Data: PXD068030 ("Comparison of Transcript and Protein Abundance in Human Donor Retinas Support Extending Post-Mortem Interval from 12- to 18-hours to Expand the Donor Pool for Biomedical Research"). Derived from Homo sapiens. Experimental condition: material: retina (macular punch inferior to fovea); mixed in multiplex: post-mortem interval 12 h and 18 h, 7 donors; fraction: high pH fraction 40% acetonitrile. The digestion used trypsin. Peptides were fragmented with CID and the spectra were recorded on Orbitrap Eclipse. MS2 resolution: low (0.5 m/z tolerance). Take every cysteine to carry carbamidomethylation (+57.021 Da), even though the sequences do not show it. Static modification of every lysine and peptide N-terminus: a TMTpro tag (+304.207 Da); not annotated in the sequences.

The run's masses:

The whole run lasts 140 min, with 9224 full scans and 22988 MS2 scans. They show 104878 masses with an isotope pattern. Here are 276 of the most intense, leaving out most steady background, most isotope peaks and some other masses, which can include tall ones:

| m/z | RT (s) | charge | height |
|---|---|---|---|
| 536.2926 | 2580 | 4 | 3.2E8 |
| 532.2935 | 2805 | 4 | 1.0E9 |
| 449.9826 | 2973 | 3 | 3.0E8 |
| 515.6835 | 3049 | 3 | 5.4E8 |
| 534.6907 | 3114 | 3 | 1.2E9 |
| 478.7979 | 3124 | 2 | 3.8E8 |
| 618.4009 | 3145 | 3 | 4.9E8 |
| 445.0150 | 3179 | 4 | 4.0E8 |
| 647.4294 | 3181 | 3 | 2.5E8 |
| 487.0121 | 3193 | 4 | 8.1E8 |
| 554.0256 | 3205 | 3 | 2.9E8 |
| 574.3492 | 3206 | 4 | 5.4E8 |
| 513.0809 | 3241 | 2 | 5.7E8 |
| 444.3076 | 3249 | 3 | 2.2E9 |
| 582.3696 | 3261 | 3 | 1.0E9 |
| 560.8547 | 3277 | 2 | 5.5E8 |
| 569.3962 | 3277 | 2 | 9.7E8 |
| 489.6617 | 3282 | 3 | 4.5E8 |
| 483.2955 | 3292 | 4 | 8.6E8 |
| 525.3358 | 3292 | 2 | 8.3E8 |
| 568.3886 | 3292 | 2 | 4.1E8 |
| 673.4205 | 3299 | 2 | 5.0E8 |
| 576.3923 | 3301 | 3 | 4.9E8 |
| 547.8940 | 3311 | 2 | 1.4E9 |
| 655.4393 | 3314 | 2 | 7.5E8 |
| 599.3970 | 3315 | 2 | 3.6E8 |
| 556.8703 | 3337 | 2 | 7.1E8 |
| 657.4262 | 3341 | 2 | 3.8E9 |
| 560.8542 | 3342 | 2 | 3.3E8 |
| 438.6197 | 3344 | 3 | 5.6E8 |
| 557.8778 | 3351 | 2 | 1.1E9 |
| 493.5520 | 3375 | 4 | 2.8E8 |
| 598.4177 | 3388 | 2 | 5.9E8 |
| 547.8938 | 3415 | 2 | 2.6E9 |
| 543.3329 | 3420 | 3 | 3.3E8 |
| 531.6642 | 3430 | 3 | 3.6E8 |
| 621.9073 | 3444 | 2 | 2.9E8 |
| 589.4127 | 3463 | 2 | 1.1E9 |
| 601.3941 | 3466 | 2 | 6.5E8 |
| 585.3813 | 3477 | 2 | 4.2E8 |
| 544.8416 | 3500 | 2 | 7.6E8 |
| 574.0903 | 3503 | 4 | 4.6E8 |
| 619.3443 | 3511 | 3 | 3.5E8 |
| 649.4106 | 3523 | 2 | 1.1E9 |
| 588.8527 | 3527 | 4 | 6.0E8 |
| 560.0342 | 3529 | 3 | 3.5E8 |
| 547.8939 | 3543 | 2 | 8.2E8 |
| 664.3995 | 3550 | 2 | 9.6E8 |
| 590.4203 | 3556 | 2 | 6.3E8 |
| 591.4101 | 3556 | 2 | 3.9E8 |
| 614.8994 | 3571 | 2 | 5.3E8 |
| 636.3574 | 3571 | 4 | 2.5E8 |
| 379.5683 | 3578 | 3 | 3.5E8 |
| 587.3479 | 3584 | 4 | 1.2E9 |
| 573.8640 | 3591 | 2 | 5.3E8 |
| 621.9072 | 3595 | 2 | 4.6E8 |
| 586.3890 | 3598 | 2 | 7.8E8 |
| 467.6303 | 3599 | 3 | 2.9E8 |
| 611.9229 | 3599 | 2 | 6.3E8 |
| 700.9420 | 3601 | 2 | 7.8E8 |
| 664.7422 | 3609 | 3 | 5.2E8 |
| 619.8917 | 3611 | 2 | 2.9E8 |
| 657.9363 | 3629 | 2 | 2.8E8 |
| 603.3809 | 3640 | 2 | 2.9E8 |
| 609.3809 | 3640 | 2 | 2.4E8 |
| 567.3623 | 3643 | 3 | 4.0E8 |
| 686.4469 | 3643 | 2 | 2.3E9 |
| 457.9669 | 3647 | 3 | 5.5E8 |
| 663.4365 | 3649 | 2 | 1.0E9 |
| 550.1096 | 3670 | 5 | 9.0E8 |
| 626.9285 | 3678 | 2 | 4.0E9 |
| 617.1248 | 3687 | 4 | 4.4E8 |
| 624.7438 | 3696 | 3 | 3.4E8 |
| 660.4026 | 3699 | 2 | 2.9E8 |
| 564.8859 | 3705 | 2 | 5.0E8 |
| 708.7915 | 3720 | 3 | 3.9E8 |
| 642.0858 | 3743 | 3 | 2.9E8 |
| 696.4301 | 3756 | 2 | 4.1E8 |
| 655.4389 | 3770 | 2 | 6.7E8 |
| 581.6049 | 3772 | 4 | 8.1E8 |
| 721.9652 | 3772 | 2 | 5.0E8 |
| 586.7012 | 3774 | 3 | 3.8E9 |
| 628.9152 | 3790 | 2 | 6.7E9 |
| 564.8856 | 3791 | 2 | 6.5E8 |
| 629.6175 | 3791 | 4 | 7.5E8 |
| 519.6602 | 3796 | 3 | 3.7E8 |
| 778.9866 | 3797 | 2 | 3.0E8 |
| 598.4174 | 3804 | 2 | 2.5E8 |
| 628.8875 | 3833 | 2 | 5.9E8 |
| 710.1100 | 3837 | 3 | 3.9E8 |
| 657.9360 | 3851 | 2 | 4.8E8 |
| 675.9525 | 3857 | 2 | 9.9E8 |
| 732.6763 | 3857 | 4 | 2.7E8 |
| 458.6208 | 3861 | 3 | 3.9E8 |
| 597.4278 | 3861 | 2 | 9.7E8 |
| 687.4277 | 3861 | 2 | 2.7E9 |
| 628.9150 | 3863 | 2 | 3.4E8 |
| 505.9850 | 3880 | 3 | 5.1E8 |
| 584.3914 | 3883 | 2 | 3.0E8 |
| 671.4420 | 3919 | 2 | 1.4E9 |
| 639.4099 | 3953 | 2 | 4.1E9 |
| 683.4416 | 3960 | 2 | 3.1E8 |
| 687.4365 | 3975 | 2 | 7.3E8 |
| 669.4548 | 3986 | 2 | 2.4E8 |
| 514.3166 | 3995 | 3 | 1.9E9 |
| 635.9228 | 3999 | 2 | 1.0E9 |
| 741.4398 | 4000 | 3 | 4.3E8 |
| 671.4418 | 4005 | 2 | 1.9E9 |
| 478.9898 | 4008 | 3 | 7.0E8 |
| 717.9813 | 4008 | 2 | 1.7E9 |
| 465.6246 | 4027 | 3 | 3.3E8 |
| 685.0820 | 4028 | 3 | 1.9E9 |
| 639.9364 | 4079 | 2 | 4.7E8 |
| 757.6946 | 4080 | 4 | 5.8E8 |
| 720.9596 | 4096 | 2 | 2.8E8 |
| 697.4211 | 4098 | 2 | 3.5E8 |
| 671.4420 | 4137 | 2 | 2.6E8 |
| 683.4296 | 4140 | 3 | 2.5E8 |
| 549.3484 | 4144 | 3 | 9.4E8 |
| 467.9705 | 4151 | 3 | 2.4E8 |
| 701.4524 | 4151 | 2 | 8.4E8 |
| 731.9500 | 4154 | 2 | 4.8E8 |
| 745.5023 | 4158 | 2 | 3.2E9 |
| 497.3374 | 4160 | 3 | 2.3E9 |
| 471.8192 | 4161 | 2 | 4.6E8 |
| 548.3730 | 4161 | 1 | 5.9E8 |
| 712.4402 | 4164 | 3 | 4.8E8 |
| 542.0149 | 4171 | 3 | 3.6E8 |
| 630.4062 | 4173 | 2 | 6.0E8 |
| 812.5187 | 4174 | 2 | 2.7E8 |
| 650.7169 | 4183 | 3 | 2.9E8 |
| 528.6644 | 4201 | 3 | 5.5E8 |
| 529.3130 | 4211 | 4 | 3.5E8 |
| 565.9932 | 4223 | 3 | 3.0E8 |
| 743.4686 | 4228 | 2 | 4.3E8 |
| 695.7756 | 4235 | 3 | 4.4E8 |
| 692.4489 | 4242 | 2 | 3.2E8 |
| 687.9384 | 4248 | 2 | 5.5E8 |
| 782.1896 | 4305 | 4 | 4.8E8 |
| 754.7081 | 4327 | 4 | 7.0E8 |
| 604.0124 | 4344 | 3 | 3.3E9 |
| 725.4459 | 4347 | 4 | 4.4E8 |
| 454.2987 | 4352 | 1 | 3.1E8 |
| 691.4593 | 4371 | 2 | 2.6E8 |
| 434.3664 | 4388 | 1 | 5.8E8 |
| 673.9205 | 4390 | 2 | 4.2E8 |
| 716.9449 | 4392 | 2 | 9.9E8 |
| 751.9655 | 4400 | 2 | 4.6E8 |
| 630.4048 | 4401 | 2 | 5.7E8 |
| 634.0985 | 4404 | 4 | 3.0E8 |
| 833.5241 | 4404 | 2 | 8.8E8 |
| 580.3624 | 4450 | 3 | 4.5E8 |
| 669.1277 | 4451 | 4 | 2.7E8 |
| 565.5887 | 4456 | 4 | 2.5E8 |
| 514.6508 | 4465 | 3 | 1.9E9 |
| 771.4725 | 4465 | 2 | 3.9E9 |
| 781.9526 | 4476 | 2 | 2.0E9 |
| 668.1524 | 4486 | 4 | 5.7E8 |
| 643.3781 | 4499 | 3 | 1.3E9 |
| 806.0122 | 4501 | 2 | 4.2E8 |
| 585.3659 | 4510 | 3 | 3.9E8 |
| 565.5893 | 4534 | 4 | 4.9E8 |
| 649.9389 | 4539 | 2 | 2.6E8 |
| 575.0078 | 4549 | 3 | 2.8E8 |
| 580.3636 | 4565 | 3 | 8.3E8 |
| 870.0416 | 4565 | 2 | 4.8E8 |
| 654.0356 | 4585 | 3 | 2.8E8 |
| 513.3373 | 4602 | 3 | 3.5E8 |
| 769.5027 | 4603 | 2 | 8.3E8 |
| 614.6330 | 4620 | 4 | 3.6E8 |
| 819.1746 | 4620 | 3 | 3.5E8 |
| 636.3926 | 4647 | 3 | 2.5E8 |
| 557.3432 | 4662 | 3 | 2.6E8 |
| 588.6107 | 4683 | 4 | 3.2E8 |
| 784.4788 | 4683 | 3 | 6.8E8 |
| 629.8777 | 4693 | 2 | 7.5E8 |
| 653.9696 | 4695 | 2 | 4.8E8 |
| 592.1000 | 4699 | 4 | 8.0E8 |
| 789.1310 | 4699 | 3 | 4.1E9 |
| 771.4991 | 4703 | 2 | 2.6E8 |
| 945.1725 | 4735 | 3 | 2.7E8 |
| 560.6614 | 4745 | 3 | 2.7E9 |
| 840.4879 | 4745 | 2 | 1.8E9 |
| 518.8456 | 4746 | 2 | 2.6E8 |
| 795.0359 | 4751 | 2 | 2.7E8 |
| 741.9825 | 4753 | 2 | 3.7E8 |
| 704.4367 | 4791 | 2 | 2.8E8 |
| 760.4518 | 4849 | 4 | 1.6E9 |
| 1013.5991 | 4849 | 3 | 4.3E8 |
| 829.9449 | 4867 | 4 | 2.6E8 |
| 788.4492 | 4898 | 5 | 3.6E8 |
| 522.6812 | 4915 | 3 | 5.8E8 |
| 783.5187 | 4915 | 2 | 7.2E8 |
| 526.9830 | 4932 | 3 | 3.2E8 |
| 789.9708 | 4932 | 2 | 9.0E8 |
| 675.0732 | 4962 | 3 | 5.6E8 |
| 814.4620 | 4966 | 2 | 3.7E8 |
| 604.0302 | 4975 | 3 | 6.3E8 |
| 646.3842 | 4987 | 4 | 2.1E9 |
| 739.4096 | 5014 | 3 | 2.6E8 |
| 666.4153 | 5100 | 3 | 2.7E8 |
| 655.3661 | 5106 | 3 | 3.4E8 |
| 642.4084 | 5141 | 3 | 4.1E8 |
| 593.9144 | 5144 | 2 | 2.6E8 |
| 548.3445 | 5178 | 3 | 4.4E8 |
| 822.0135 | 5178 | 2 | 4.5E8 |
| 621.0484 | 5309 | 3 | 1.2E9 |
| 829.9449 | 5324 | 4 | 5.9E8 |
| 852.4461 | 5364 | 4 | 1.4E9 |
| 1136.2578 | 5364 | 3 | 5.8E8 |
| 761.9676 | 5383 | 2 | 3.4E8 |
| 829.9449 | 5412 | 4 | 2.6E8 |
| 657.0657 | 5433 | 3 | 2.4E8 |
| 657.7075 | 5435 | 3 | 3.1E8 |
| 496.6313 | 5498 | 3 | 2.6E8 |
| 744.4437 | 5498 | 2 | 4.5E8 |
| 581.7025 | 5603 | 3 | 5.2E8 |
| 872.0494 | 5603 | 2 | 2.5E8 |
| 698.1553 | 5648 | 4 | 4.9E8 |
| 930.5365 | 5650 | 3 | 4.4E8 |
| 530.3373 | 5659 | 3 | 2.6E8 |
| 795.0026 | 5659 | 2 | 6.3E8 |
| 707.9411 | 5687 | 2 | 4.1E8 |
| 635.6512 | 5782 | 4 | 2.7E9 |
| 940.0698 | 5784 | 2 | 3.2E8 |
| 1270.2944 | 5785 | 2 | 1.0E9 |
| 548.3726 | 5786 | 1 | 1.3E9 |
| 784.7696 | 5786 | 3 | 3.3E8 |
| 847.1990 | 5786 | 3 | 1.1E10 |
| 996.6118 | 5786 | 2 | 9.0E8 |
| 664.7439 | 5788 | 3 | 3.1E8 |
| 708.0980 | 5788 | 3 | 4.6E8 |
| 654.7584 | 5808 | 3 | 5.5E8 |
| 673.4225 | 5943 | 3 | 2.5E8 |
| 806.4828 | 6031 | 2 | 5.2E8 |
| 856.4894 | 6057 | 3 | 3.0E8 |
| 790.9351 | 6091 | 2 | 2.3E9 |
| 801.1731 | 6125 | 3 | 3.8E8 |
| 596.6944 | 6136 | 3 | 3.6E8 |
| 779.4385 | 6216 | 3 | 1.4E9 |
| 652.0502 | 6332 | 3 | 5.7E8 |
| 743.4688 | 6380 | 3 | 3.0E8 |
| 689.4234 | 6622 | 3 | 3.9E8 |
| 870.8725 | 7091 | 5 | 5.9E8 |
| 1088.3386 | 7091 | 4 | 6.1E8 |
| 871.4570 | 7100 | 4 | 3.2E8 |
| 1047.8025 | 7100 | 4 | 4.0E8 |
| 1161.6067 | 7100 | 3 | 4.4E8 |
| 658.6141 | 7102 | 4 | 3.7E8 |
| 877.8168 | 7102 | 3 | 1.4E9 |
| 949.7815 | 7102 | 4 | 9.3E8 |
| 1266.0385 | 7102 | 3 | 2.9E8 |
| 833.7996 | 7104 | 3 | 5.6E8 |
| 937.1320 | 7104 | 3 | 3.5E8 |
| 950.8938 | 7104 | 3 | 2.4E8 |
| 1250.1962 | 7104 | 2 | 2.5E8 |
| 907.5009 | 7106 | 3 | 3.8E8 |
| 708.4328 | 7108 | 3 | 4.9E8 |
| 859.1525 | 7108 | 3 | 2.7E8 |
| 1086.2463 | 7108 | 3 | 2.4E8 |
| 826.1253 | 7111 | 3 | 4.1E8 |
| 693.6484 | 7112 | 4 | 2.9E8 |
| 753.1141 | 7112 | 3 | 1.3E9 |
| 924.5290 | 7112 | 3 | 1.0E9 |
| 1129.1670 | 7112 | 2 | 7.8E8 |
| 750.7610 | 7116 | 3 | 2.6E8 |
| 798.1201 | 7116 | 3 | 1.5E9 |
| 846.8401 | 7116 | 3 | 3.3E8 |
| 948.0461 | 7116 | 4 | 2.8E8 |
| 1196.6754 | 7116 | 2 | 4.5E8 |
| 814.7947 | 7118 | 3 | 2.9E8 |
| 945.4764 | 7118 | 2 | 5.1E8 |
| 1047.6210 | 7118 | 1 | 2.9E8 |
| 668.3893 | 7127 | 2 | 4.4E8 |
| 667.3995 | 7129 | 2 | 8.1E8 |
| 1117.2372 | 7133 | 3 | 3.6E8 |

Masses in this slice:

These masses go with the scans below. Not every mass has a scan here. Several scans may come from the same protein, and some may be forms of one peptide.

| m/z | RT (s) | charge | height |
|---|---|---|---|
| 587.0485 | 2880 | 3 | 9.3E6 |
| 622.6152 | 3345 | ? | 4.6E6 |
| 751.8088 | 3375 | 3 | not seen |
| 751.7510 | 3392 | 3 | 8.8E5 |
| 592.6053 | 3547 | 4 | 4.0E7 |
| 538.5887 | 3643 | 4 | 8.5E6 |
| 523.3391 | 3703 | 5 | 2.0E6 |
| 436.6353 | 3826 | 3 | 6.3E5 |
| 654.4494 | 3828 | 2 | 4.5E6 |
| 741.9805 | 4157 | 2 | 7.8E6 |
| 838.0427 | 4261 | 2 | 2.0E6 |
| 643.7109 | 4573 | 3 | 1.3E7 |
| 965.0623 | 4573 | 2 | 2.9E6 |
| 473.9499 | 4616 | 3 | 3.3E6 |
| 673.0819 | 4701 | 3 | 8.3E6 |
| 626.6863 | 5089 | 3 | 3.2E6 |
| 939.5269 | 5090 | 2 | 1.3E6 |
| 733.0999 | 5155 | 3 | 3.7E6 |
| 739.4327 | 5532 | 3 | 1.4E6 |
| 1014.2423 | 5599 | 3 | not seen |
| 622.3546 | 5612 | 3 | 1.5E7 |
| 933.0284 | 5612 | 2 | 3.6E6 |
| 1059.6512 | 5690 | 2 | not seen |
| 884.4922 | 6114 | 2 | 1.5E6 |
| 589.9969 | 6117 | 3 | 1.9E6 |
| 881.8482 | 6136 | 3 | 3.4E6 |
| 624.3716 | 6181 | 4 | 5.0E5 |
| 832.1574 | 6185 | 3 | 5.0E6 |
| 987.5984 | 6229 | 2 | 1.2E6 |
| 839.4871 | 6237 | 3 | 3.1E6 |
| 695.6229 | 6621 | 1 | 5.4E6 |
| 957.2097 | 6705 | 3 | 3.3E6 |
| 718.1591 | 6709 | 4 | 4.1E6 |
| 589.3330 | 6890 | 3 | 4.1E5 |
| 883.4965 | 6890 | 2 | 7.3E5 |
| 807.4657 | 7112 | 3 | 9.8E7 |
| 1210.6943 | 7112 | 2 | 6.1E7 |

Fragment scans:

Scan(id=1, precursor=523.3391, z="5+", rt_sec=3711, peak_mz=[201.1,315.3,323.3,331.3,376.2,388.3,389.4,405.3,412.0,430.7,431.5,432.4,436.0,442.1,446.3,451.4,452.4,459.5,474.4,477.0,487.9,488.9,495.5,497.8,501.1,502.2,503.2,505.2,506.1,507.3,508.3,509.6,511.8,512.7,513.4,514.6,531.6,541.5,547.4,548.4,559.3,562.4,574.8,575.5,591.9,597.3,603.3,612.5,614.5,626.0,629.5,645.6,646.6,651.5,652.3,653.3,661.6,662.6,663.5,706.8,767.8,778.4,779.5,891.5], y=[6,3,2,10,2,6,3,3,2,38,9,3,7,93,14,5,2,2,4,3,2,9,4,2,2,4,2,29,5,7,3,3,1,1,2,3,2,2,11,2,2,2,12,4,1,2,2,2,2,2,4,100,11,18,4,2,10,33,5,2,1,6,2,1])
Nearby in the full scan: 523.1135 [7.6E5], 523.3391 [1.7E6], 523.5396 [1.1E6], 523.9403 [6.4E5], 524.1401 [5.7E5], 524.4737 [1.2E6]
Ranked matches:
#1 AWTDIKPVKPIK (99%)
Marked peaks: 451.4 = y1 +K, 661.6 = y3 +PI, 331.3 = y3^2, 645.6 = y6^2 +PVK, 430.7 = y6^3, 574.8 = y7^3 +K, 376.2 = b1 +A, 778.4 = b4 +WTD, 446.3 = b5^2 +I, 662.6 = b6^2 +K, 547.4 = y2-NH3 or y4^2, 452.4 = y1 iso1, 779.5 = b4 iso1

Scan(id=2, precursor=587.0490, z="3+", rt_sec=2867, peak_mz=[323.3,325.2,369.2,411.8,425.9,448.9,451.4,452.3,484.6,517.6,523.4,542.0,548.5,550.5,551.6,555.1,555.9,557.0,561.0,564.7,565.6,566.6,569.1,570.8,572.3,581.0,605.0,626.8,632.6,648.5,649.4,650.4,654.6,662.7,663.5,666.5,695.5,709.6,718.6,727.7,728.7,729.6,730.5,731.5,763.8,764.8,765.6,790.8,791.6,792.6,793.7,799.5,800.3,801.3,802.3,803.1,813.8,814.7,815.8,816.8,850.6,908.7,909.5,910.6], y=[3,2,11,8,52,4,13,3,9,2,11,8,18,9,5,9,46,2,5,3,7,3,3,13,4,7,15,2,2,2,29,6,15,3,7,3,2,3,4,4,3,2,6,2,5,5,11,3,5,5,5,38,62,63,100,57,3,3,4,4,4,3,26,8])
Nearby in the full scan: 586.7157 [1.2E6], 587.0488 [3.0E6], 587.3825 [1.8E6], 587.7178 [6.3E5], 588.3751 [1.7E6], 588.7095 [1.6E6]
Ranked matches:
#1 KLEMVVK (90%)
Marked peaks: 451.4 = y1 +K, 550.5 = y2 +V, 649.4 = y3 +V, 909.5 = y5 +EM, 369.2 = b1^2 +K, 850.6 = b2 +L, 425.9 = b2^2, 555.9 = b4^2 +EM, 452.3 = y1 iso1, 650.4 = y3 iso1, 910.6 = y5 iso1

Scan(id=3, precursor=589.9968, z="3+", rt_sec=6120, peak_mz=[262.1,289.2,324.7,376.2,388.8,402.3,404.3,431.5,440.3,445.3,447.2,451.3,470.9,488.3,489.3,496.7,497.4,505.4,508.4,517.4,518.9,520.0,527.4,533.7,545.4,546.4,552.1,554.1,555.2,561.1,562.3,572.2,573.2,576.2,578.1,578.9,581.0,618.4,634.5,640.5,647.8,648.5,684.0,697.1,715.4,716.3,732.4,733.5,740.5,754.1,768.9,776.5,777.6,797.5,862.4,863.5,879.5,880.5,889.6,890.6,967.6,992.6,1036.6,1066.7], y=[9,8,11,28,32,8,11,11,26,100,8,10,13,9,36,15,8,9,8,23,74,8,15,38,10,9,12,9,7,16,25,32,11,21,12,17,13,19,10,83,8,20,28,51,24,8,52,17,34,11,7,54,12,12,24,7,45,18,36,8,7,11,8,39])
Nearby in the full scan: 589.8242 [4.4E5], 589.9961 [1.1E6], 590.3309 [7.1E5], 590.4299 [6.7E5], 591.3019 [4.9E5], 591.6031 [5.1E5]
Ranked matches:
#1 VLMQLFNEINSR (99%)
Marked peaks: 262.1 = y2 +SR, 376.2 = y3 +N, 489.3 = y4 +I, 618.4 = y5 +E, 732.4 = y6 +N, 879.5 = y7 +F, 440.3 = y7^2, 992.6 = y8 +L, 496.7 = y8^2, 561.1 = y9^2 +Q, 404.3 = b1 +V, 517.4 = b2 +L, 648.5 = b3 +M, 776.5 = b4 +Q, 388.8 = b4^2, 889.6 = b5 +L, 1036.6 = b6 +F, 518.9 = b6^2, 576.2 = b7^2 +N, 640.5 = b8^2 +E, 697.1 = b9^2 +I, 754.1 = b10^2 +N, 797.5 = b11^2 +S, 715.4 = y6-NH3, 862.4 = y7-NH3, 716.3 = y6-NH3 iso1, 733.5 = y6 iso1, 777.6 = b4 iso1, 863.5 = y7-NH3 iso1, 880.5 = y7 iso1, 890.6 = b5 iso1

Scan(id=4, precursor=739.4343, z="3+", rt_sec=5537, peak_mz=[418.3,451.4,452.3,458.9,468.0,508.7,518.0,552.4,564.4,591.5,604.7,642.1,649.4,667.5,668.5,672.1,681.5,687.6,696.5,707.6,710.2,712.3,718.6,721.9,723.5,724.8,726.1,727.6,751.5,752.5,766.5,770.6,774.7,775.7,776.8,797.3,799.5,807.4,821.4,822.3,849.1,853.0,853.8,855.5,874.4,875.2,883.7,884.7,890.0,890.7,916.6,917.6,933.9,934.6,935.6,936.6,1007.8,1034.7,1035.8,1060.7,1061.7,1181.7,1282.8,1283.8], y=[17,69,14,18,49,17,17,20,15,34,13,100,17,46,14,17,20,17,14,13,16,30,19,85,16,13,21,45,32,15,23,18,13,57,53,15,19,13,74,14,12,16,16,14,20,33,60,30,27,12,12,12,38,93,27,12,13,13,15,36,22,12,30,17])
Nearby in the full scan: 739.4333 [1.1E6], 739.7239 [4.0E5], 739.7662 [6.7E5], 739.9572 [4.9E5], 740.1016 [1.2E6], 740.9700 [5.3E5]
Ranked matches:
#1 LFSVPSVFTPAVDTK (99%)
Marked peaks: 451.4 = y1 +K, 552.4 = y2 +T, 667.5 = y3 +D, 766.5 = y4 +V, 934.6 = y6 +PA, 468.0 = y6^2, 1035.8 = y7 +T, 418.3 = b1 +L, 751.5 = b4 +FSV, 1034.7 = b7 +PSV, 518.0 = b7^2, 1181.7 = b8 +F, 591.5 = b8^2, 1282.8 = b9 +T, 642.1 = b9^2, 726.1 = b11^2 +PA, 775.7 = b12^2 +V, 883.7 = b14^2 +DT, 649.4 = y3-H2O, 916.6 = y6-H2O, 681.5 = b10-H2O^2, 917.6 = b6-H2O or y6-NH3, 452.3 = y1 iso1, 668.5 = y3 iso1, 752.5 = b4 iso1, 1283.8 = b9 iso1

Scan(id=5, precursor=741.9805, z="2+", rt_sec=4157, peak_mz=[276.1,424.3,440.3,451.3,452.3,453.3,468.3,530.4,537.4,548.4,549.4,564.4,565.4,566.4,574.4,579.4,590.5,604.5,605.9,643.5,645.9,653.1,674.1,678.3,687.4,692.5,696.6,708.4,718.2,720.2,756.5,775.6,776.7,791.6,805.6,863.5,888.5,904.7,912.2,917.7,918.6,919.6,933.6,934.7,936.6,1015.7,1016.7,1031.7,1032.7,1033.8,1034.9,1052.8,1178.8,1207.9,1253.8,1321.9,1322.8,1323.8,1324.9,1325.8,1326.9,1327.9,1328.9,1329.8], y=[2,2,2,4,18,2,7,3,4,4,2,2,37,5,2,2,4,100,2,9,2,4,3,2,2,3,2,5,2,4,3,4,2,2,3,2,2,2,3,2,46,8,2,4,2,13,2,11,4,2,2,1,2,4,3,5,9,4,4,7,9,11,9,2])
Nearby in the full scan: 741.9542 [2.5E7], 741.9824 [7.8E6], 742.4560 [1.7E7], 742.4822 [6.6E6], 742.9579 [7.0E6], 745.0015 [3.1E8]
Ranked matches:
#1 YPLLLQK (95%)
Marked peaks: 451.3 = y1 +K, 579.4 = y2 +Q, 692.5 = y3 +L, 805.6 = y4 +L, 918.6 = y5 +L, 1015.7 = y6 +P, 468.3 = b1 +Y, 565.4 = b2 +P, 678.3 = b3 +L, 791.6 = b4 +L, 904.7 = b5 +L, 440.3 = a1, 537.4 = a2, 566.4 = b2 iso1, 919.6 = y5 iso1, 1016.7 = y6 iso1

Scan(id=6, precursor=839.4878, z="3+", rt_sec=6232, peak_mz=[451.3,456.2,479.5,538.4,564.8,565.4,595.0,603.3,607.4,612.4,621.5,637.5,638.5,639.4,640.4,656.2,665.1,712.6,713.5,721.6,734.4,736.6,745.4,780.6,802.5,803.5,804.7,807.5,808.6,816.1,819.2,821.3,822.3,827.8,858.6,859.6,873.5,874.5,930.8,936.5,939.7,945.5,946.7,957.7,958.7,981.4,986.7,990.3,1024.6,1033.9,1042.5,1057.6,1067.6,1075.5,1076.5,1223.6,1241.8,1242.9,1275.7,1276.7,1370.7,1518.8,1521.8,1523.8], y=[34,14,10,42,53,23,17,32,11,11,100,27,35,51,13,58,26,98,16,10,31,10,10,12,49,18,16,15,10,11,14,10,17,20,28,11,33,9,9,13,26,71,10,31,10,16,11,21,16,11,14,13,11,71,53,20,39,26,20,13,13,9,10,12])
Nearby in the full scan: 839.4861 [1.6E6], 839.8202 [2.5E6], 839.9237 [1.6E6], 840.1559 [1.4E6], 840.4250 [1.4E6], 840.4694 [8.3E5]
Ranked matches:
#1 VLDLIVNGISIN[Deamidated]SAYTSK (95%)
Marked peaks: 451.3 = y1 +K, 538.4 = y2 +S, 639.4 = y3 +T, 802.5 = y4 +Y, 873.5 = y5 +A, 1075.5 = y7 +N[Deamidated]S, 595.0 = y8^2 +I, 1275.7 = y9 +S, 638.5 = y9^2, 780.6 = y12^2 +NGI, 745.4 = b4, 858.6 = b5 +I, 957.7 = b6 +V, 1241.8 = b9 +NGI, 621.5 = b9^2, 665.1 = b10^2 +S, 721.6 = b11^2 +I, 990.3 = b16^2, 1033.9 = b17^2 +S, 612.4 = b9-H2O^2, 656.2 = b10-H2O^2, 712.6 = b11-H2O^2, 930.8 = b15-H2O^2, 1024.6 = b17-H2O^2, 939.7 = b15^2 or b6-H2O, 1057.6 = y7-H2O or y17^2, 640.4 = y3 iso1, 803.5 = y4 iso1, 859.6 = b5 iso1, 874.5 = y5 iso1, 958.7 = b6 iso1, 1076.5 = y7 iso1, 1242.9 = b9 iso1, 1276.7 = y9 iso1

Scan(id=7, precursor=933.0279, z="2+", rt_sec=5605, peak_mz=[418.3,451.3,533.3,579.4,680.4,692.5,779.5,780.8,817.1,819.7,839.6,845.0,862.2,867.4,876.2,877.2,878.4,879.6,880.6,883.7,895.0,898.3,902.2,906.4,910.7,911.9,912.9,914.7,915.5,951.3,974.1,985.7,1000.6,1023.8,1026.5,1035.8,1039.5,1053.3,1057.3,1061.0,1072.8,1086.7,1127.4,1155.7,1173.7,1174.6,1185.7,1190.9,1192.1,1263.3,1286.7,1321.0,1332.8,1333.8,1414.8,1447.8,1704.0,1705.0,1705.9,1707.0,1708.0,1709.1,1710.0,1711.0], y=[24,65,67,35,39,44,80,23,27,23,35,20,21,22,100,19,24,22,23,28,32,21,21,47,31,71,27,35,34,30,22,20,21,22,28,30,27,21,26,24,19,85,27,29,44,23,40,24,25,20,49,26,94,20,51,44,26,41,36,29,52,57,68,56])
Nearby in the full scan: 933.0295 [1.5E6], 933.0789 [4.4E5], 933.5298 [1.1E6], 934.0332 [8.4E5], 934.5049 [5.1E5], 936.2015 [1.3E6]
Ranked matches:
#1 LDFVCSFLQK (99%)
Marked peaks: 451.3 = y1 +K, 579.4 = y2 +Q, 692.5 = y3 +L, 839.6 = y4 +F, 1086.7 = y6 +CS, 1185.7 = y7 +V, 1332.8 = y8 +F, 1447.8 = y9 +D, 418.3 = b1 +L, 533.3 = b2 +D, 680.4 = b3 +F, 779.5 = b4 +V, 1026.5 = b6 +CS, 1173.7 = b7 +F, 1286.7 = b8 +L, 1414.8 = b9 +Q, 1155.7 = b7-H2O, 1174.6 = b7 iso1, 1333.8 = y8 iso1

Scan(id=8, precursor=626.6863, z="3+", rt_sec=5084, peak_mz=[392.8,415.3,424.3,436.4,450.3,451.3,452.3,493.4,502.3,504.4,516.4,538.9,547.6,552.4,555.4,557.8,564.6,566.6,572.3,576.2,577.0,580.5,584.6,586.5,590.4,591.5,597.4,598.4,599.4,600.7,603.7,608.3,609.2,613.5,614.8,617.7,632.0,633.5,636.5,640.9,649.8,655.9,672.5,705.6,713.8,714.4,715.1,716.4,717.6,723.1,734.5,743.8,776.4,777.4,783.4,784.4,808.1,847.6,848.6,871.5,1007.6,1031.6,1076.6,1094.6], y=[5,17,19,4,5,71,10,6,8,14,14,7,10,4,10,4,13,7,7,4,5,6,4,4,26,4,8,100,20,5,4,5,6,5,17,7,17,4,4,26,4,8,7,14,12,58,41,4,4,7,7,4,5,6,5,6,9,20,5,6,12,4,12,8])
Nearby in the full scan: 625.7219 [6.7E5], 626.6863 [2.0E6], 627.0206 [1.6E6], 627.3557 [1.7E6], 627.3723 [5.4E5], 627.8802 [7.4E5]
Ranked matches:
#1 SLQTICSWFK (99%)
Marked peaks: 451.3 = y1 +K, 598.4 = y2 +F, 784.4 = y3 +W, 871.5 = y4 +S, 1031.6 = y5 +C, 516.4 = y5^2, 633.5 = b3 +SLQ, 734.5 = b4 +T, 847.6 = b5 +I, 424.3 = b5^2, 1007.6 = b6 +C, 504.4 = b6^2, 1094.6 = b7 +S, 640.9 = b8^2 +W, 714.4 = b9^2 +F, 716.4 = b4-H2O, 415.3 = b5-H2O^2, 1076.6 = b7-H2O, 632.0 = b8-H2O^2, 705.6 = b9-H2O^2, 452.3 = y1 iso1, 599.4 = y2 iso1, 848.6 = b5 iso1

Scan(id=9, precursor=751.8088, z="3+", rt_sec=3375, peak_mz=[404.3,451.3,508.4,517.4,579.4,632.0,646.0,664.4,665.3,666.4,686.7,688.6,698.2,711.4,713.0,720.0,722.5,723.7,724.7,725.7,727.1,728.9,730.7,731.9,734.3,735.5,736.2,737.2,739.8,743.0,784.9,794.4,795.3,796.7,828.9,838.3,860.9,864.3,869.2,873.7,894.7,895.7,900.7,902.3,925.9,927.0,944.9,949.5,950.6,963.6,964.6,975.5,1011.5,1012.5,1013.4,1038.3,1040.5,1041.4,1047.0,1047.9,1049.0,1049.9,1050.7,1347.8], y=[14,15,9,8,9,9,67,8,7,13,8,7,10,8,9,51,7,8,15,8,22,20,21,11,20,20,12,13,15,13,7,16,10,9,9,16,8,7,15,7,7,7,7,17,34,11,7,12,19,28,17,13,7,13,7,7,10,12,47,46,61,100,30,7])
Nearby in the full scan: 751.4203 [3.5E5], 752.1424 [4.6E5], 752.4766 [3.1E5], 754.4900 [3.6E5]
Ranked matches:
#1 VLGAVNKPLSSAGK (99%)
Marked peaks: 451.3 = y1 +K, 508.4 = y2 +G, 579.4 = y3 +A, 666.4 = y4 +S, 963.6 = y7 +PLS, 869.2 = y12^2, 925.9 = y13^2 +L, 404.3 = b1 +V, 517.4 = b2 +L, 646.0 = b7^2, 794.4 = b10^2 +PLS, 838.3 = b11^2 +S, 873.7 = b12^2 +A, 902.3 = b13^2 +G, 735.5 = y5-H2O, 964.6 = y7 iso1

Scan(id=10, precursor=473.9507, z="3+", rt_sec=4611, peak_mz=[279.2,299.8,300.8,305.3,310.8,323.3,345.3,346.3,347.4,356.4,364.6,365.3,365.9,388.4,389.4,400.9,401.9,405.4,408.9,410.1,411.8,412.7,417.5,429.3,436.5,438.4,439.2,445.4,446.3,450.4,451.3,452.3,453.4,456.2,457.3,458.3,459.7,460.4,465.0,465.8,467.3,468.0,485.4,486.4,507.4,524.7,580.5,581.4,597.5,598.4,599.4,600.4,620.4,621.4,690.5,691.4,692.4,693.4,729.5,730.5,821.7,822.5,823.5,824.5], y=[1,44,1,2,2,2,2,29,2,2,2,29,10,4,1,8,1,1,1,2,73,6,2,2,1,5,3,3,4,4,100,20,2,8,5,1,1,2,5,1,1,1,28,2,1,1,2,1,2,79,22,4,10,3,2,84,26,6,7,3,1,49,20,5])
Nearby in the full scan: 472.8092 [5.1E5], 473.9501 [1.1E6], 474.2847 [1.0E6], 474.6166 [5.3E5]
Ranked matches:
#1 AMLAMFK (98%)
Marked peaks: 451.3 = y1 +K, 598.4 = y2 +F, 299.8 = y2^2, 729.5 = y3 +M, 365.3 = y3^2, 400.9 = y4^2 +A, 620.4 = b3 +AML, 691.4 = b4 +A, 346.3 = b4^2, 822.5 = b5 +M, 411.8 = b5^2, 485.4 = b6^2 +F, 452.3 = y1 iso1, 599.4 = y2 iso1, 621.4 = b3 iso1, 692.4 = b4 iso1, 730.5 = y3 iso1, 823.5 = b5 iso1

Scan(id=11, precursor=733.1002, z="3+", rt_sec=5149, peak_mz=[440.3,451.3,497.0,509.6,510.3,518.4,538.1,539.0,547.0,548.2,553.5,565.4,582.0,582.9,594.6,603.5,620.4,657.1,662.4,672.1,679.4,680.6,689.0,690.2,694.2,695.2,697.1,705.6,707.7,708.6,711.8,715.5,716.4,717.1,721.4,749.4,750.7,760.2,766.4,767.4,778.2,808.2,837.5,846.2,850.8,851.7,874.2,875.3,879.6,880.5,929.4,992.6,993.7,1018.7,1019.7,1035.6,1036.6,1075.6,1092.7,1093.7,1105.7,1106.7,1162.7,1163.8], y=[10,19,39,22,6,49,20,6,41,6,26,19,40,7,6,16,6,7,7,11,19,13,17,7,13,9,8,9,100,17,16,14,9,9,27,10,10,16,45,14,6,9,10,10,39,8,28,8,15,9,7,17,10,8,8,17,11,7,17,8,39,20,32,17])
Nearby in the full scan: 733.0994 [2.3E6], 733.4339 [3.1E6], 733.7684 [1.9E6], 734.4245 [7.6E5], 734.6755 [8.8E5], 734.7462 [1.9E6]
Ranked matches:
#1 LFNSLLLGPTASNNK (99%)
Marked peaks: 451.3 = y1 +K, 837.5 = y5, 1035.6 = y7 +PT, 518.4 = y7^2, 1092.7 = y8 +G, 547.0 = y8^2, 603.5 = y9^2 +L, 879.6 = b5, 992.6 = b6 +L, 497.0 = b6^2, 1105.7 = b7 +L, 553.5 = b7^2, 1162.7 = b8 +G, 582.0 = b8^2, 874.2 = b14^2, 1018.7 = y7-NH3, 1075.6 = y8-NH3, 672.1 = b10-H2O^2, 565.4 = y2 or b2, 679.4 = y3 or b3, 707.7 = b11-H2O^2 or y11-H2O^2, 749.4 = b4-NH3 or y4-NH3, 760.2 = b12^2 or y12^2, 766.4 = y4 or b4, 808.2 = b13-H2O^2 or y13-H2O^2, 880.5 = b5 iso1, 993.7 = b6 iso1, 1036.6 = y7 iso1, 1093.7 = y8 iso1, 1106.7 = b7 iso1, 1163.8 = b8 iso1

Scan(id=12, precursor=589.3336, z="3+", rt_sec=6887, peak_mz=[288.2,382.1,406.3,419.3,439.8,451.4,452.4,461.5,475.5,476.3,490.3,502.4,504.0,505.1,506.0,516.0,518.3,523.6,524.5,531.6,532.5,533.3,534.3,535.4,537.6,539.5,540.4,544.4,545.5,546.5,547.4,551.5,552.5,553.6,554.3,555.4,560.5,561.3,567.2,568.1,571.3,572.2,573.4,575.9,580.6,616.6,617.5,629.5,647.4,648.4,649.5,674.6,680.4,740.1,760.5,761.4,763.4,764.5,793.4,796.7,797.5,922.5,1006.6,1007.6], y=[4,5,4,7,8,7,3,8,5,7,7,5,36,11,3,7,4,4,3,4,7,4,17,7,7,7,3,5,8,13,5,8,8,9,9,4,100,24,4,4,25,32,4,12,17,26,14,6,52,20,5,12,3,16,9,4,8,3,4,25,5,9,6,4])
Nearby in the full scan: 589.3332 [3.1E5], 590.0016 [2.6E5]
Ranked matches:
#1 TPLFDQIIDMLR (99%)
Marked peaks: 288.2 = y2 +LR, 419.3 = y3 +M, 534.3 = y4 +D, 647.4 = y5 +I, 760.5 = y6 +I, 502.4 = y8^2 +DQ, 575.9 = y9^2 +F, 406.3 = b1 +T, 763.4 = b4 +PLF, 439.8 = b5^2 +D, 1006.6 = b6 +Q, 504.0 = b6^2, 560.5 = b7^2 +I, 674.6 = b9^2 +ID, 740.1 = b10^2 +M, 796.7 = b11^2 +L, 629.5 = y5-H2O, 535.4 = y4 iso1, 648.4 = y5 iso1, 761.4 = y6 iso1, 764.5 = b4 iso1, 1007.6 = b6 iso1

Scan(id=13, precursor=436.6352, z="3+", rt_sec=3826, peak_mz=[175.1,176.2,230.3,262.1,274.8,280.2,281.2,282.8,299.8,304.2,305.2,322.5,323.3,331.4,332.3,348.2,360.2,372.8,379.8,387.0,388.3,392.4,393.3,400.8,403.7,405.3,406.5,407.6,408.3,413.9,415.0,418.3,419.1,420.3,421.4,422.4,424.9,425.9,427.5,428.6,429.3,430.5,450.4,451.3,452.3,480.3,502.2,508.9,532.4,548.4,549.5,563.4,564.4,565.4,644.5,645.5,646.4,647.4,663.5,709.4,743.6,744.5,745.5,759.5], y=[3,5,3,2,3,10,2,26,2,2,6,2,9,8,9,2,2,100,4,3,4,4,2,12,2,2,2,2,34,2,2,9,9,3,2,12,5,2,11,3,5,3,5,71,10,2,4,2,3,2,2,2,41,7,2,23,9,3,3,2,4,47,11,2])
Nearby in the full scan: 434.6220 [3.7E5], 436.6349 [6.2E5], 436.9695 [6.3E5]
Ranked matches:
#1 VAGLVLK (98%)
Marked peaks: 451.3 = y1 +K, 564.4 = y2 +L, 282.8 = y2^2, 663.5 = y3 +V, 332.3 = y3^2, 532.4 = b3 +VAG, 645.5 = b4 +L, 323.3 = b4^2, 744.5 = b5 +V, 372.8 = b5^2, 452.3 = y1 iso1, 565.4 = y2 iso1, 646.4 = b4 iso1, 745.5 = b5 iso1

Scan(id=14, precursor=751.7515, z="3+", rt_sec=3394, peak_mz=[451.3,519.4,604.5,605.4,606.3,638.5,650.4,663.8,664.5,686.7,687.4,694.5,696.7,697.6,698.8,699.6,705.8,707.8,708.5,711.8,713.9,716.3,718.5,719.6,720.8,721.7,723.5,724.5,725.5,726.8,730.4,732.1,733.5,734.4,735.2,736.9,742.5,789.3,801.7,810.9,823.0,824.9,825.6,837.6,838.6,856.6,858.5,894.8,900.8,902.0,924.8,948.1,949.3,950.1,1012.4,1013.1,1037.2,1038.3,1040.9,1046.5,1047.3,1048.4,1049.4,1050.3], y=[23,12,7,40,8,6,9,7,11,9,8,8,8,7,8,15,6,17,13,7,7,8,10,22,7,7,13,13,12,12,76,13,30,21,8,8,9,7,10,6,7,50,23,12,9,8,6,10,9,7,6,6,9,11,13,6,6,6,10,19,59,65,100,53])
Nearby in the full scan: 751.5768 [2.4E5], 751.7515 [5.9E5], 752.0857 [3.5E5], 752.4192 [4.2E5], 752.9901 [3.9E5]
Ranked matches:
#1 CFLMACEKPGK (99%)
Marked peaks: 451.3 = y1 +K, 605.4 = y3 +PG, 519.4 = y4^2 +K, 699.6 = y7^2 +ACE, 856.6 = b4, 824.9 = b8^2, 606.3 = y3 iso1

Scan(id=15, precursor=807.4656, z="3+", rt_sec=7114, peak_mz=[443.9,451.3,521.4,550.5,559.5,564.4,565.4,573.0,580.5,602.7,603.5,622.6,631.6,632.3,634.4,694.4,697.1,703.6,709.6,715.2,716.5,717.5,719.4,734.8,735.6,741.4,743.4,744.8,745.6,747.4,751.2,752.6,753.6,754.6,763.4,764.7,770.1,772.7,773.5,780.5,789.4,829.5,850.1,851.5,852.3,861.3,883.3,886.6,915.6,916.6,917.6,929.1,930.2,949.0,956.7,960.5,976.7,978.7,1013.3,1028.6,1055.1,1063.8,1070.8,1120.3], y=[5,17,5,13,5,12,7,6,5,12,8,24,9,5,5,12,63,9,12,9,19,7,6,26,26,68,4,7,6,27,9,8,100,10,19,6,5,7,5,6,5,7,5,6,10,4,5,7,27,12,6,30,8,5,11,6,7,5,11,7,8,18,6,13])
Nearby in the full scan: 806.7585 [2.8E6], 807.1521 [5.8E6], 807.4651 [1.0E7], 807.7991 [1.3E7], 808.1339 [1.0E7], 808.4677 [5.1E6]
Ranked matches:
#1 GAILNISSGSGMLPVPLLTIY (90%)
Marked peaks: 719.4 = y6, 915.6 = y8 +PV, 1028.6 = y9 +L, 773.5 = b5, 886.6 = b6 +I, 631.6 = b11^2, 697.1 = b12^2 +M, 753.6 = b13^2 +L, 851.5 = b15^2 +PV, 956.7 = b17^2 +PL, 1013.3 = b18^2 +L, 1063.8 = b19^2 +T, 1120.3 = b20^2 +I, 622.6 = y5 or b11-H2O^2, 916.6 = y8 iso1

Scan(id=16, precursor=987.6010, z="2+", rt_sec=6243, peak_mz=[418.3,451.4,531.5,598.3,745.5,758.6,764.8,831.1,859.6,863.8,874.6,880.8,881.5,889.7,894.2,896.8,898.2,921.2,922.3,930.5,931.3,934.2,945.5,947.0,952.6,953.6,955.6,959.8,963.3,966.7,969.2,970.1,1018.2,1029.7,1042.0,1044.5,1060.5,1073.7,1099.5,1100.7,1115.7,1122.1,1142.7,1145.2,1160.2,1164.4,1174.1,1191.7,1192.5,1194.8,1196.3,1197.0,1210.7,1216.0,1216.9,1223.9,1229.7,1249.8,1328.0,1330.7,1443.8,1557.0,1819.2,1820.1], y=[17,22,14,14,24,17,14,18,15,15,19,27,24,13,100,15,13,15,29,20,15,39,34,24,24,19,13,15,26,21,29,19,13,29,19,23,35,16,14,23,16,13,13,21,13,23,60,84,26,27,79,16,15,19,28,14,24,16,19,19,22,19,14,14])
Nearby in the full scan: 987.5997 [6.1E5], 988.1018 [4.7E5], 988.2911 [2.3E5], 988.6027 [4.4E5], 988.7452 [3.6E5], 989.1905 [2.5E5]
Ranked matches:
#1 IILNTAVAEFFK (99%)
Marked peaks: 451.4 = y1 +K, 598.3 = y2 +F, 745.5 = y3 +F, 874.6 = y4 +E, 945.5 = y5 +A, 1044.5 = y6 +V, 1115.7 = y7 +A, 1330.7 = y9 +NT, 1443.8 = y10 +L, 1557.0 = y11 +I, 418.3 = b1 +I, 531.5 = b2 +I, 758.6 = b4 +LN, 859.6 = b5 +T, 930.5 = b6 +A, 1029.7 = b7 +V, 1100.7 = b8 +A, 1229.7 = b9 +E

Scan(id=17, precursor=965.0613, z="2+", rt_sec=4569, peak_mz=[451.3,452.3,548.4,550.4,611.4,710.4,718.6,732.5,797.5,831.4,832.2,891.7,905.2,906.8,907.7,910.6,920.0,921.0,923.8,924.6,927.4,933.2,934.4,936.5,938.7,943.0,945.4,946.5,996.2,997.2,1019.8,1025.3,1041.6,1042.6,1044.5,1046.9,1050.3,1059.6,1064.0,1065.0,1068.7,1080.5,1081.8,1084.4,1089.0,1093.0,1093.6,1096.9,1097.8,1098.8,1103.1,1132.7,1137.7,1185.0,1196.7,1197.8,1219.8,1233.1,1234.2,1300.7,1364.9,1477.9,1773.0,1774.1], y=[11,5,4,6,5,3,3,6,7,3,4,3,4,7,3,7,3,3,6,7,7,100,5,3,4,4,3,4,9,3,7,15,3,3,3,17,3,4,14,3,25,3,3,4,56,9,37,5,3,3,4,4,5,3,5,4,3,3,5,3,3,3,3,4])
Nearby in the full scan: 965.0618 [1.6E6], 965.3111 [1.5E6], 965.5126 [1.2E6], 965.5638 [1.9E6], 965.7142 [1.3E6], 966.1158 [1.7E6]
Ranked matches:
#1 M[Oxidation]ININILSVCK (90%)
Marked peaks: 451.3 = y1 +K, 611.4 = y2 +C, 710.4 = y3 +V, 797.5 = y4 +S, 910.6 = y5 +L, 1137.7 = y7 +NI, 1364.9 = y9 +NI, 1477.9 = y10 +I, 452.3 = b1 +M[Oxidation], 1019.8 = b6, 1132.7 = b7 +L, 1219.8 = b8 +S, 1300.7 = b9-H2O

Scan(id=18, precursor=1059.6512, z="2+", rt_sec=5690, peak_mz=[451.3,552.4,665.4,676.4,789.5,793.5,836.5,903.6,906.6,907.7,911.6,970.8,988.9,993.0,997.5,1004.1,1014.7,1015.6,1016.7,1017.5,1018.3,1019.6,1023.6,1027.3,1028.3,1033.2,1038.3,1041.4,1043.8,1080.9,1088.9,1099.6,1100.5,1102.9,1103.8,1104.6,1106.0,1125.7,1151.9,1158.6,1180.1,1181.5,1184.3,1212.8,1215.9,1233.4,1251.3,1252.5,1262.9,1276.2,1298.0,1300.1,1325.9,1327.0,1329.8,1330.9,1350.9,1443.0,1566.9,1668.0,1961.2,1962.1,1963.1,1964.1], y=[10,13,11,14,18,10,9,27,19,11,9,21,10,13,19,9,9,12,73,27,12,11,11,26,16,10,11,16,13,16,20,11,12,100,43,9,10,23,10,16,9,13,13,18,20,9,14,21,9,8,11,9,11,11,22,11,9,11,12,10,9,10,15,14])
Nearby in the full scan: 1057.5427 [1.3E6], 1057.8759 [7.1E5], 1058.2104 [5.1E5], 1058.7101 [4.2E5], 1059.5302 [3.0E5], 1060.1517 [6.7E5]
Ranked matches:
#1 GQWINLPVLQLTK (99%)
Marked peaks: 451.3 = y1 +K, 552.4 = y2 +T, 793.5 = y4 +QL, 906.6 = y5 +L, 1102.9 = y7 +PV, 1215.9 = y8 +L, 1329.8 = y9 +N, 1443.0 = y10 +I, 676.4 = b3 +GQW, 789.5 = b4 +I, 903.6 = b5 +N, 1016.7 = b6 +L, 1212.8 = b8 +PV, 1325.9 = b9 +L, 1566.9 = b11 +QL, 1668.0 = b12 +T, 665.4 = y3 or y9^2, 907.7 = y5 iso1, 1017.5 = b6 iso1, 1103.8 = y7 iso1, 1327.0 = b9 iso1, 1330.9 = y9 iso1

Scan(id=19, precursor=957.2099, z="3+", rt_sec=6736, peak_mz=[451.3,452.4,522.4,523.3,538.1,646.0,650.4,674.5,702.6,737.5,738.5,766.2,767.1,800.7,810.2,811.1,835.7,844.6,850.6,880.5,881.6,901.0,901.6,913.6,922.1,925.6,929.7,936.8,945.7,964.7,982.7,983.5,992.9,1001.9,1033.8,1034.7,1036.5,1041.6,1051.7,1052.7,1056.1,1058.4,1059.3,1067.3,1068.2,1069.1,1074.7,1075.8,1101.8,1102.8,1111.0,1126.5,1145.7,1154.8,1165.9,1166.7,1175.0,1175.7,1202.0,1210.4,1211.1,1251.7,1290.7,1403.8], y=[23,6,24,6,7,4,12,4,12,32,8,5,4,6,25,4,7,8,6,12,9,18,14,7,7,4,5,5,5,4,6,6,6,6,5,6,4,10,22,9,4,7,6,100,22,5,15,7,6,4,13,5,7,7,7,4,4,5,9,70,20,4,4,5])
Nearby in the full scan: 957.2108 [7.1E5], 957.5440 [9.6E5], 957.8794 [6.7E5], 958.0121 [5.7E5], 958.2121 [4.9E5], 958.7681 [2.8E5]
Ranked matches:
#1 QQLSSLITDLQSSISNLSQAK (99%)
Marked peaks: 451.3 = y1 +K, 522.4 = y2 +A, 650.4 = y3 +Q, 737.5 = y4 +S, 850.6 = y5 +L, 964.7 = y6 +N, 1051.7 = y7 +S, 1251.7 = y9 +SI, 674.5 = b3 +QQL, 1074.7 = b7, 1175.7 = b8 +T, 1290.7 = b9 +D, 1403.8 = b10 +L, 702.6 = b10^2, 810.2 = b12^2 +QS, 1067.3 = b17^2, 1111.0 = b18^2 +S, 1210.4 = b20^2 +QA, 844.6 = b13-H2O^2, 901.0 = b14-H2O^2, 452.4 = y1 iso1, 523.3 = y2 iso1, 738.5 = y4 iso1, 1052.7 = y7 iso1, 1075.8 = b7 iso1

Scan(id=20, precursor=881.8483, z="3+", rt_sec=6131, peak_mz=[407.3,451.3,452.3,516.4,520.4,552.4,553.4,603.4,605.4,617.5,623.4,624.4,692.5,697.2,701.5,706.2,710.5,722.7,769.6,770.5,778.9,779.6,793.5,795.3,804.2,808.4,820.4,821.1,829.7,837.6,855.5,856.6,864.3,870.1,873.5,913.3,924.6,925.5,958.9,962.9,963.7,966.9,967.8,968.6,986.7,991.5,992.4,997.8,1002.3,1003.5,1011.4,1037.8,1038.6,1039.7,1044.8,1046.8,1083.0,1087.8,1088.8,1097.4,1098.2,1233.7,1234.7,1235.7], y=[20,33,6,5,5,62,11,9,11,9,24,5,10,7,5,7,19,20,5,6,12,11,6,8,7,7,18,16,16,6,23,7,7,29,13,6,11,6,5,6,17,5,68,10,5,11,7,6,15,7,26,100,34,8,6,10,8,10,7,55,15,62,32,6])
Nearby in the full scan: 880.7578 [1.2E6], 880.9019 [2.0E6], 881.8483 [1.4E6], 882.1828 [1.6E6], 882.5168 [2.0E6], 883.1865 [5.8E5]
Ranked matches:
#1 ISSGSGMLPVPLLTIYSATK (99%)
Marked peaks: 451.3 = y1 +K, 552.4 = y2 +T, 623.4 = y3 +A, 710.5 = y4 +S, 873.5 = y5 +Y, 986.7 = y6 +I, 1087.8 = y7 +T, 706.2 = y10^2 +PLL, 804.2 = y12^2 +PV, 793.5 = b6, 924.6 = b7 +M, 1233.7 = b10 +LPV, 617.5 = b10^2, 722.7 = b12^2 +PL, 778.9 = b13^2 +L, 829.7 = b14^2 +T, 967.8 = b16^2 +IY, 1011.4 = b17^2 +S, 1046.8 = b18^2 +A, 1097.4 = b19^2 +T, 605.4 = y3-H2O, 692.5 = y4-H2O, 855.5 = y5-H2O, 1002.3 = b17-H2O^2, 1037.8 = b18-H2O^2 or b8, 452.3 = y1 iso1, 553.4 = y2 iso1, 624.4 = y3 iso1, 856.6 = y5-H2O iso1, 925.5 = b7 iso1, 1088.8 = y7 iso1, 1234.7 = b10 iso1

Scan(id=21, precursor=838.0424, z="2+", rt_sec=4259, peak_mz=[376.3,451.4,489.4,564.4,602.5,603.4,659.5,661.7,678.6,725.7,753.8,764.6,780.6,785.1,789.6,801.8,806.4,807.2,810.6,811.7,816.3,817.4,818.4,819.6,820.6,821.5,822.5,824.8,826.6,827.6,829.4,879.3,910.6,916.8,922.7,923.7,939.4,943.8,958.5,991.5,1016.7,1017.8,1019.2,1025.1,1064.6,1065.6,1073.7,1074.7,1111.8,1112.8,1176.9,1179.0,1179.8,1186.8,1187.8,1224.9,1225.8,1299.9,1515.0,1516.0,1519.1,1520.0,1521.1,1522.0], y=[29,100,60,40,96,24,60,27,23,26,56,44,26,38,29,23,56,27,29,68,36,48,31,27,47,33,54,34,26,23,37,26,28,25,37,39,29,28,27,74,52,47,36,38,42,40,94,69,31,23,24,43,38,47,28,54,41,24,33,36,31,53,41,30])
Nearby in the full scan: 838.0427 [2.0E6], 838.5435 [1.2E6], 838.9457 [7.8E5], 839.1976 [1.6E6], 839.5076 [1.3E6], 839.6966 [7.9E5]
Ranked matches:
#1 ALLGPQNLIK (99%)
Marked peaks: 451.4 = y1 +K, 564.4 = y2 +I, 1016.7 = y6, 1073.7 = y7 +G, 1186.8 = y8 +L, 1299.9 = y9 +L, 376.3 = b1 +A, 489.4 = b2 +L, 602.5 = b3 +L, 659.5 = b4 +G, 1111.8 = b8, 1224.9 = b9 +I, 829.4 = prec-H2O^2, 603.4 = b3 iso1, 1074.7 = y7 iso1, 1112.8 = b8 iso1, 1187.8 = y8 iso1, 1225.8 = b9 iso1

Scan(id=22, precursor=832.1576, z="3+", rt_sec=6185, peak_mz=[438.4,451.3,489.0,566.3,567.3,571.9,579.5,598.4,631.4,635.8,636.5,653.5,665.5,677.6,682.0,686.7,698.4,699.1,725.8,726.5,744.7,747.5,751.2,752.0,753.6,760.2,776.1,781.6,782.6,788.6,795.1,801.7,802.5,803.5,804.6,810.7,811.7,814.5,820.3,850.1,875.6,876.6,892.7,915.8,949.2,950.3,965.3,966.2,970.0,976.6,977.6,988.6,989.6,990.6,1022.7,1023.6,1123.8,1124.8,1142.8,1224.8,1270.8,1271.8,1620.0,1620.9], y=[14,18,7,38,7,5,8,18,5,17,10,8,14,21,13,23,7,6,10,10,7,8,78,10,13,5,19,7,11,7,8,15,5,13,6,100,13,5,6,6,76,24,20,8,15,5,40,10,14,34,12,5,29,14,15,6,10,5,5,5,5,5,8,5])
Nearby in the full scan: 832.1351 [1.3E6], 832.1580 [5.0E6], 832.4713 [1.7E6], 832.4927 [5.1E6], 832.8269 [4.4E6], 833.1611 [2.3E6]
Ranked matches:
#1 VSIAQWPALTFTPLVDK (99%)
Marked peaks: 451.3 = y1 +K, 566.3 = y2 +D, 665.5 = y3 +V, 875.6 = y5 +PL, 438.4 = y5^2, 976.6 = y6 +T, 489.0 = y6^2, 1123.8 = y7 +F, 1224.8 = y8 +T, 753.6 = y11^2 +PAL, 803.5 = b5, 989.6 = b6 +W, 579.5 = b8^2 +PA, 1270.8 = b9 +L, 635.8 = b9^2, 686.7 = b10^2 +T, 760.2 = b11^2 +F, 1620.0 = b12 +T, 810.7 = b12^2, 915.8 = b14^2 +PL, 965.3 = b15^2 +V, 1022.7 = b16^2 +D, 677.6 = b10-H2O^2, 751.2 = b11-H2O^2, 801.7 = b12-H2O^2, 850.1 = b13-H2O^2, 567.3 = y2 iso1, 804.6 = b5 iso1, 876.6 = y5 iso1, 977.6 = y6 iso1, 990.6 = b6 iso1, 1124.8 = y7 iso1, 1271.8 = b9 iso1, 1620.9 = b12 iso1

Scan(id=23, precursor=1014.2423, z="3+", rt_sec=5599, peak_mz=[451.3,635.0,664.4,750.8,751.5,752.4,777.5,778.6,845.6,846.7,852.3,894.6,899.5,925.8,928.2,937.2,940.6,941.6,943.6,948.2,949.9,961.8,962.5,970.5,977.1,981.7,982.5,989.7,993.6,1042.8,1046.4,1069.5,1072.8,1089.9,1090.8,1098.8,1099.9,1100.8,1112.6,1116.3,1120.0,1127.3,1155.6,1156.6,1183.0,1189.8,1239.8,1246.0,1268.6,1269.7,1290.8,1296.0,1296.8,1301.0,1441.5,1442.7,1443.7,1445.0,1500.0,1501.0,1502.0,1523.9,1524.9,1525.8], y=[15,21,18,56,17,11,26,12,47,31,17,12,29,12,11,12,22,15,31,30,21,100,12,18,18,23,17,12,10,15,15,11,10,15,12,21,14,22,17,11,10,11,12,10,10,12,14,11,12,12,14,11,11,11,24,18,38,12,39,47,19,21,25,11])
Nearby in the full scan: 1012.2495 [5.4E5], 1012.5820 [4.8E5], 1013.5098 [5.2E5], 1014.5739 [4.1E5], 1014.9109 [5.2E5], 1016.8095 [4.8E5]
Ranked matches:
#1 MLDLYSQISSVPIGYSHPALLK (99%)
Marked peaks: 451.3 = y1 +K, 845.6 = y5, 1500.0 = y11, 750.8 = y11^2, 943.6 = y15^2, 664.4 = b3 +MLD, 777.5 = b4 +L, 940.6 = b5 +Y, 1155.6 = b7 +SQ, 1098.8 = b17^2, 1183.0 = b19^2 +PA, 1296.0 = b21^2 +LL, 1523.9 = b11-H2O, 778.6 = b4 iso1, 846.7 = y5 iso1, 941.6 = b5 iso1, 1156.6 = b7 iso1

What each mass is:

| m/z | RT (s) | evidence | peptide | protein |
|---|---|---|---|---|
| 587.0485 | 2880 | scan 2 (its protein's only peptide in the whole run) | KLEMVVK | PIKFYVE (rests on one peptide) |
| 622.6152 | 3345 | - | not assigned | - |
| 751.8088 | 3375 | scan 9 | VLGAVNKPLSSAGK | PDS5B |
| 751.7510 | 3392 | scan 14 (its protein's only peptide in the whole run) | CFLMACEKPGK | COA7 (rests on one peptide) |
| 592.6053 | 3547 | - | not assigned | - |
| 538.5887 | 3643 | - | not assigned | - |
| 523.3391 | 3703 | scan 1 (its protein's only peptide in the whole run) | AWTDIKPVKPIK | MAP6 (rests on one peptide) |
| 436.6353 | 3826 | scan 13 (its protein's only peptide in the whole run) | VAGLVLK | ARMC9 (rests on one peptide) |
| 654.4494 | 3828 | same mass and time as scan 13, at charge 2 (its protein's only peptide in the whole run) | VAGLVLK | ARMC9 (rests on one peptide) |
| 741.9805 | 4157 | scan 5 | YPLLLQK | ARHGEF37 |
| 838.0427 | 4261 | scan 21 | ALLGPQNLIK | ARHGEF37 |
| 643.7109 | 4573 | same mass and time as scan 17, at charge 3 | M[Oxidation]ININILSVCK | HSD17B12 |
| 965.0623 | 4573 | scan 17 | M[Oxidation]ININILSVCK | HSD17B12 |
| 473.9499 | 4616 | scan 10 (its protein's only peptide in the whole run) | AMLAMFK | RRH (rests on one peptide) |
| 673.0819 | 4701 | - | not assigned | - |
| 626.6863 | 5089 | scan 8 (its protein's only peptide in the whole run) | SLQTICSWFK | UFSP2 (rests on one peptide) |
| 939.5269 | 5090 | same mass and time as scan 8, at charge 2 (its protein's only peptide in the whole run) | SLQTICSWFK | UFSP2 (rests on one peptide) |
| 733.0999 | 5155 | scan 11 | LFNSLLLGPTASNNK | KDM3B |
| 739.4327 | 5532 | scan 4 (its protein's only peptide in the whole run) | LFSVPSVFTPAVDTK | CTU2 (rests on one peptide) |
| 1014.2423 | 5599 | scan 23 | MLDLYSQISSVPIGYSHPALLK | ABAT |
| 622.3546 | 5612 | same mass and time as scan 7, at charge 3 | LDFVCSFLQK | NUMA1 |
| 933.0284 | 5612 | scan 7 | LDFVCSFLQK | NUMA1 |
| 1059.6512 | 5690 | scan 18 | GQWINLPVLQLTK | AAAS |
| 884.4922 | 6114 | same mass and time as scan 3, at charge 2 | VLMQLFNEINSR | ATP2B4 |
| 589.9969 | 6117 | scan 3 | VLMQLFNEINSR | ATP2B4 |
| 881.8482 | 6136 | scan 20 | ISSGSGMLPVPLLTIYSATK | HSD17B12 |
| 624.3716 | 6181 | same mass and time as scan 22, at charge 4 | VSIAQWPALTFTPLVDK | KDM3B |
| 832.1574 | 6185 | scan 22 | VSIAQWPALTFTPLVDK | KDM3B |
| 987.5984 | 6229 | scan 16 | IILNTAVAEFFK | CNOT10 |
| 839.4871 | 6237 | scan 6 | VLDLIVNGISIN[Deamidated]SAYTSK | ATP2B4 |
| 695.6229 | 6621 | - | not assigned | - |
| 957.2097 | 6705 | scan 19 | QQLSSLITDLQSSISNLSQAK | NUMA1 |
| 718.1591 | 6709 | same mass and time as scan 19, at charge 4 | QQLSSLITDLQSSISNLSQAK | NUMA1 |
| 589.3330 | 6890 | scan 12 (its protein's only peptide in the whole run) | TPLFDQIIDMLR | ALDH18A1 (rests on one peptide) |
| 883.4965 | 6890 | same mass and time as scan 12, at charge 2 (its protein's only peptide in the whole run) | TPLFDQIIDMLR | ALDH18A1 (rests on one peptide) |
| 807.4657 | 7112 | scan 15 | GAILNISSGSGMLPVPLLTIY | HSD17B12 |
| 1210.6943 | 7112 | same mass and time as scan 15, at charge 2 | GAILNISSGSGMLPVPLLTIY | HSD17B12 |

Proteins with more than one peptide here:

- Scans 3 and 6: 2 peptides of Plasma membrane calcium-transporting ATPase 4 (ATP2B4, P23634). These scans cover residues 500-517 and 968-979 of its 1241 residues.
- Scans 5 and 21: 2 peptides of Rho guanine nucleotide exchange factor 37 (ARHGEF37, A1IGU5). These scans cover residues 175-181 and 353-362 of its 675 residues.
- Scans 7 and 19: 2 peptides of Nuclear mitotic apparatus protein 1 (NUMA1, Q14980). These scans cover residues 61-70 and 462-482 of its 2115 residues.
- Scans 11 and 22: 2 peptides of Lysine-specific demethylase 3B (KDM3B, Q7LBC6). These scans cover residues 112-128 and 1273-1287 of its 1761 residues.
- Scans 15, 17 and 20: 3 peptides of Very-long-chain 3-oxoacyl-CoA reductase (HSD17B12, Q53GQ0). These scans cover residues 157-167 and 182-206 of its 312 residues.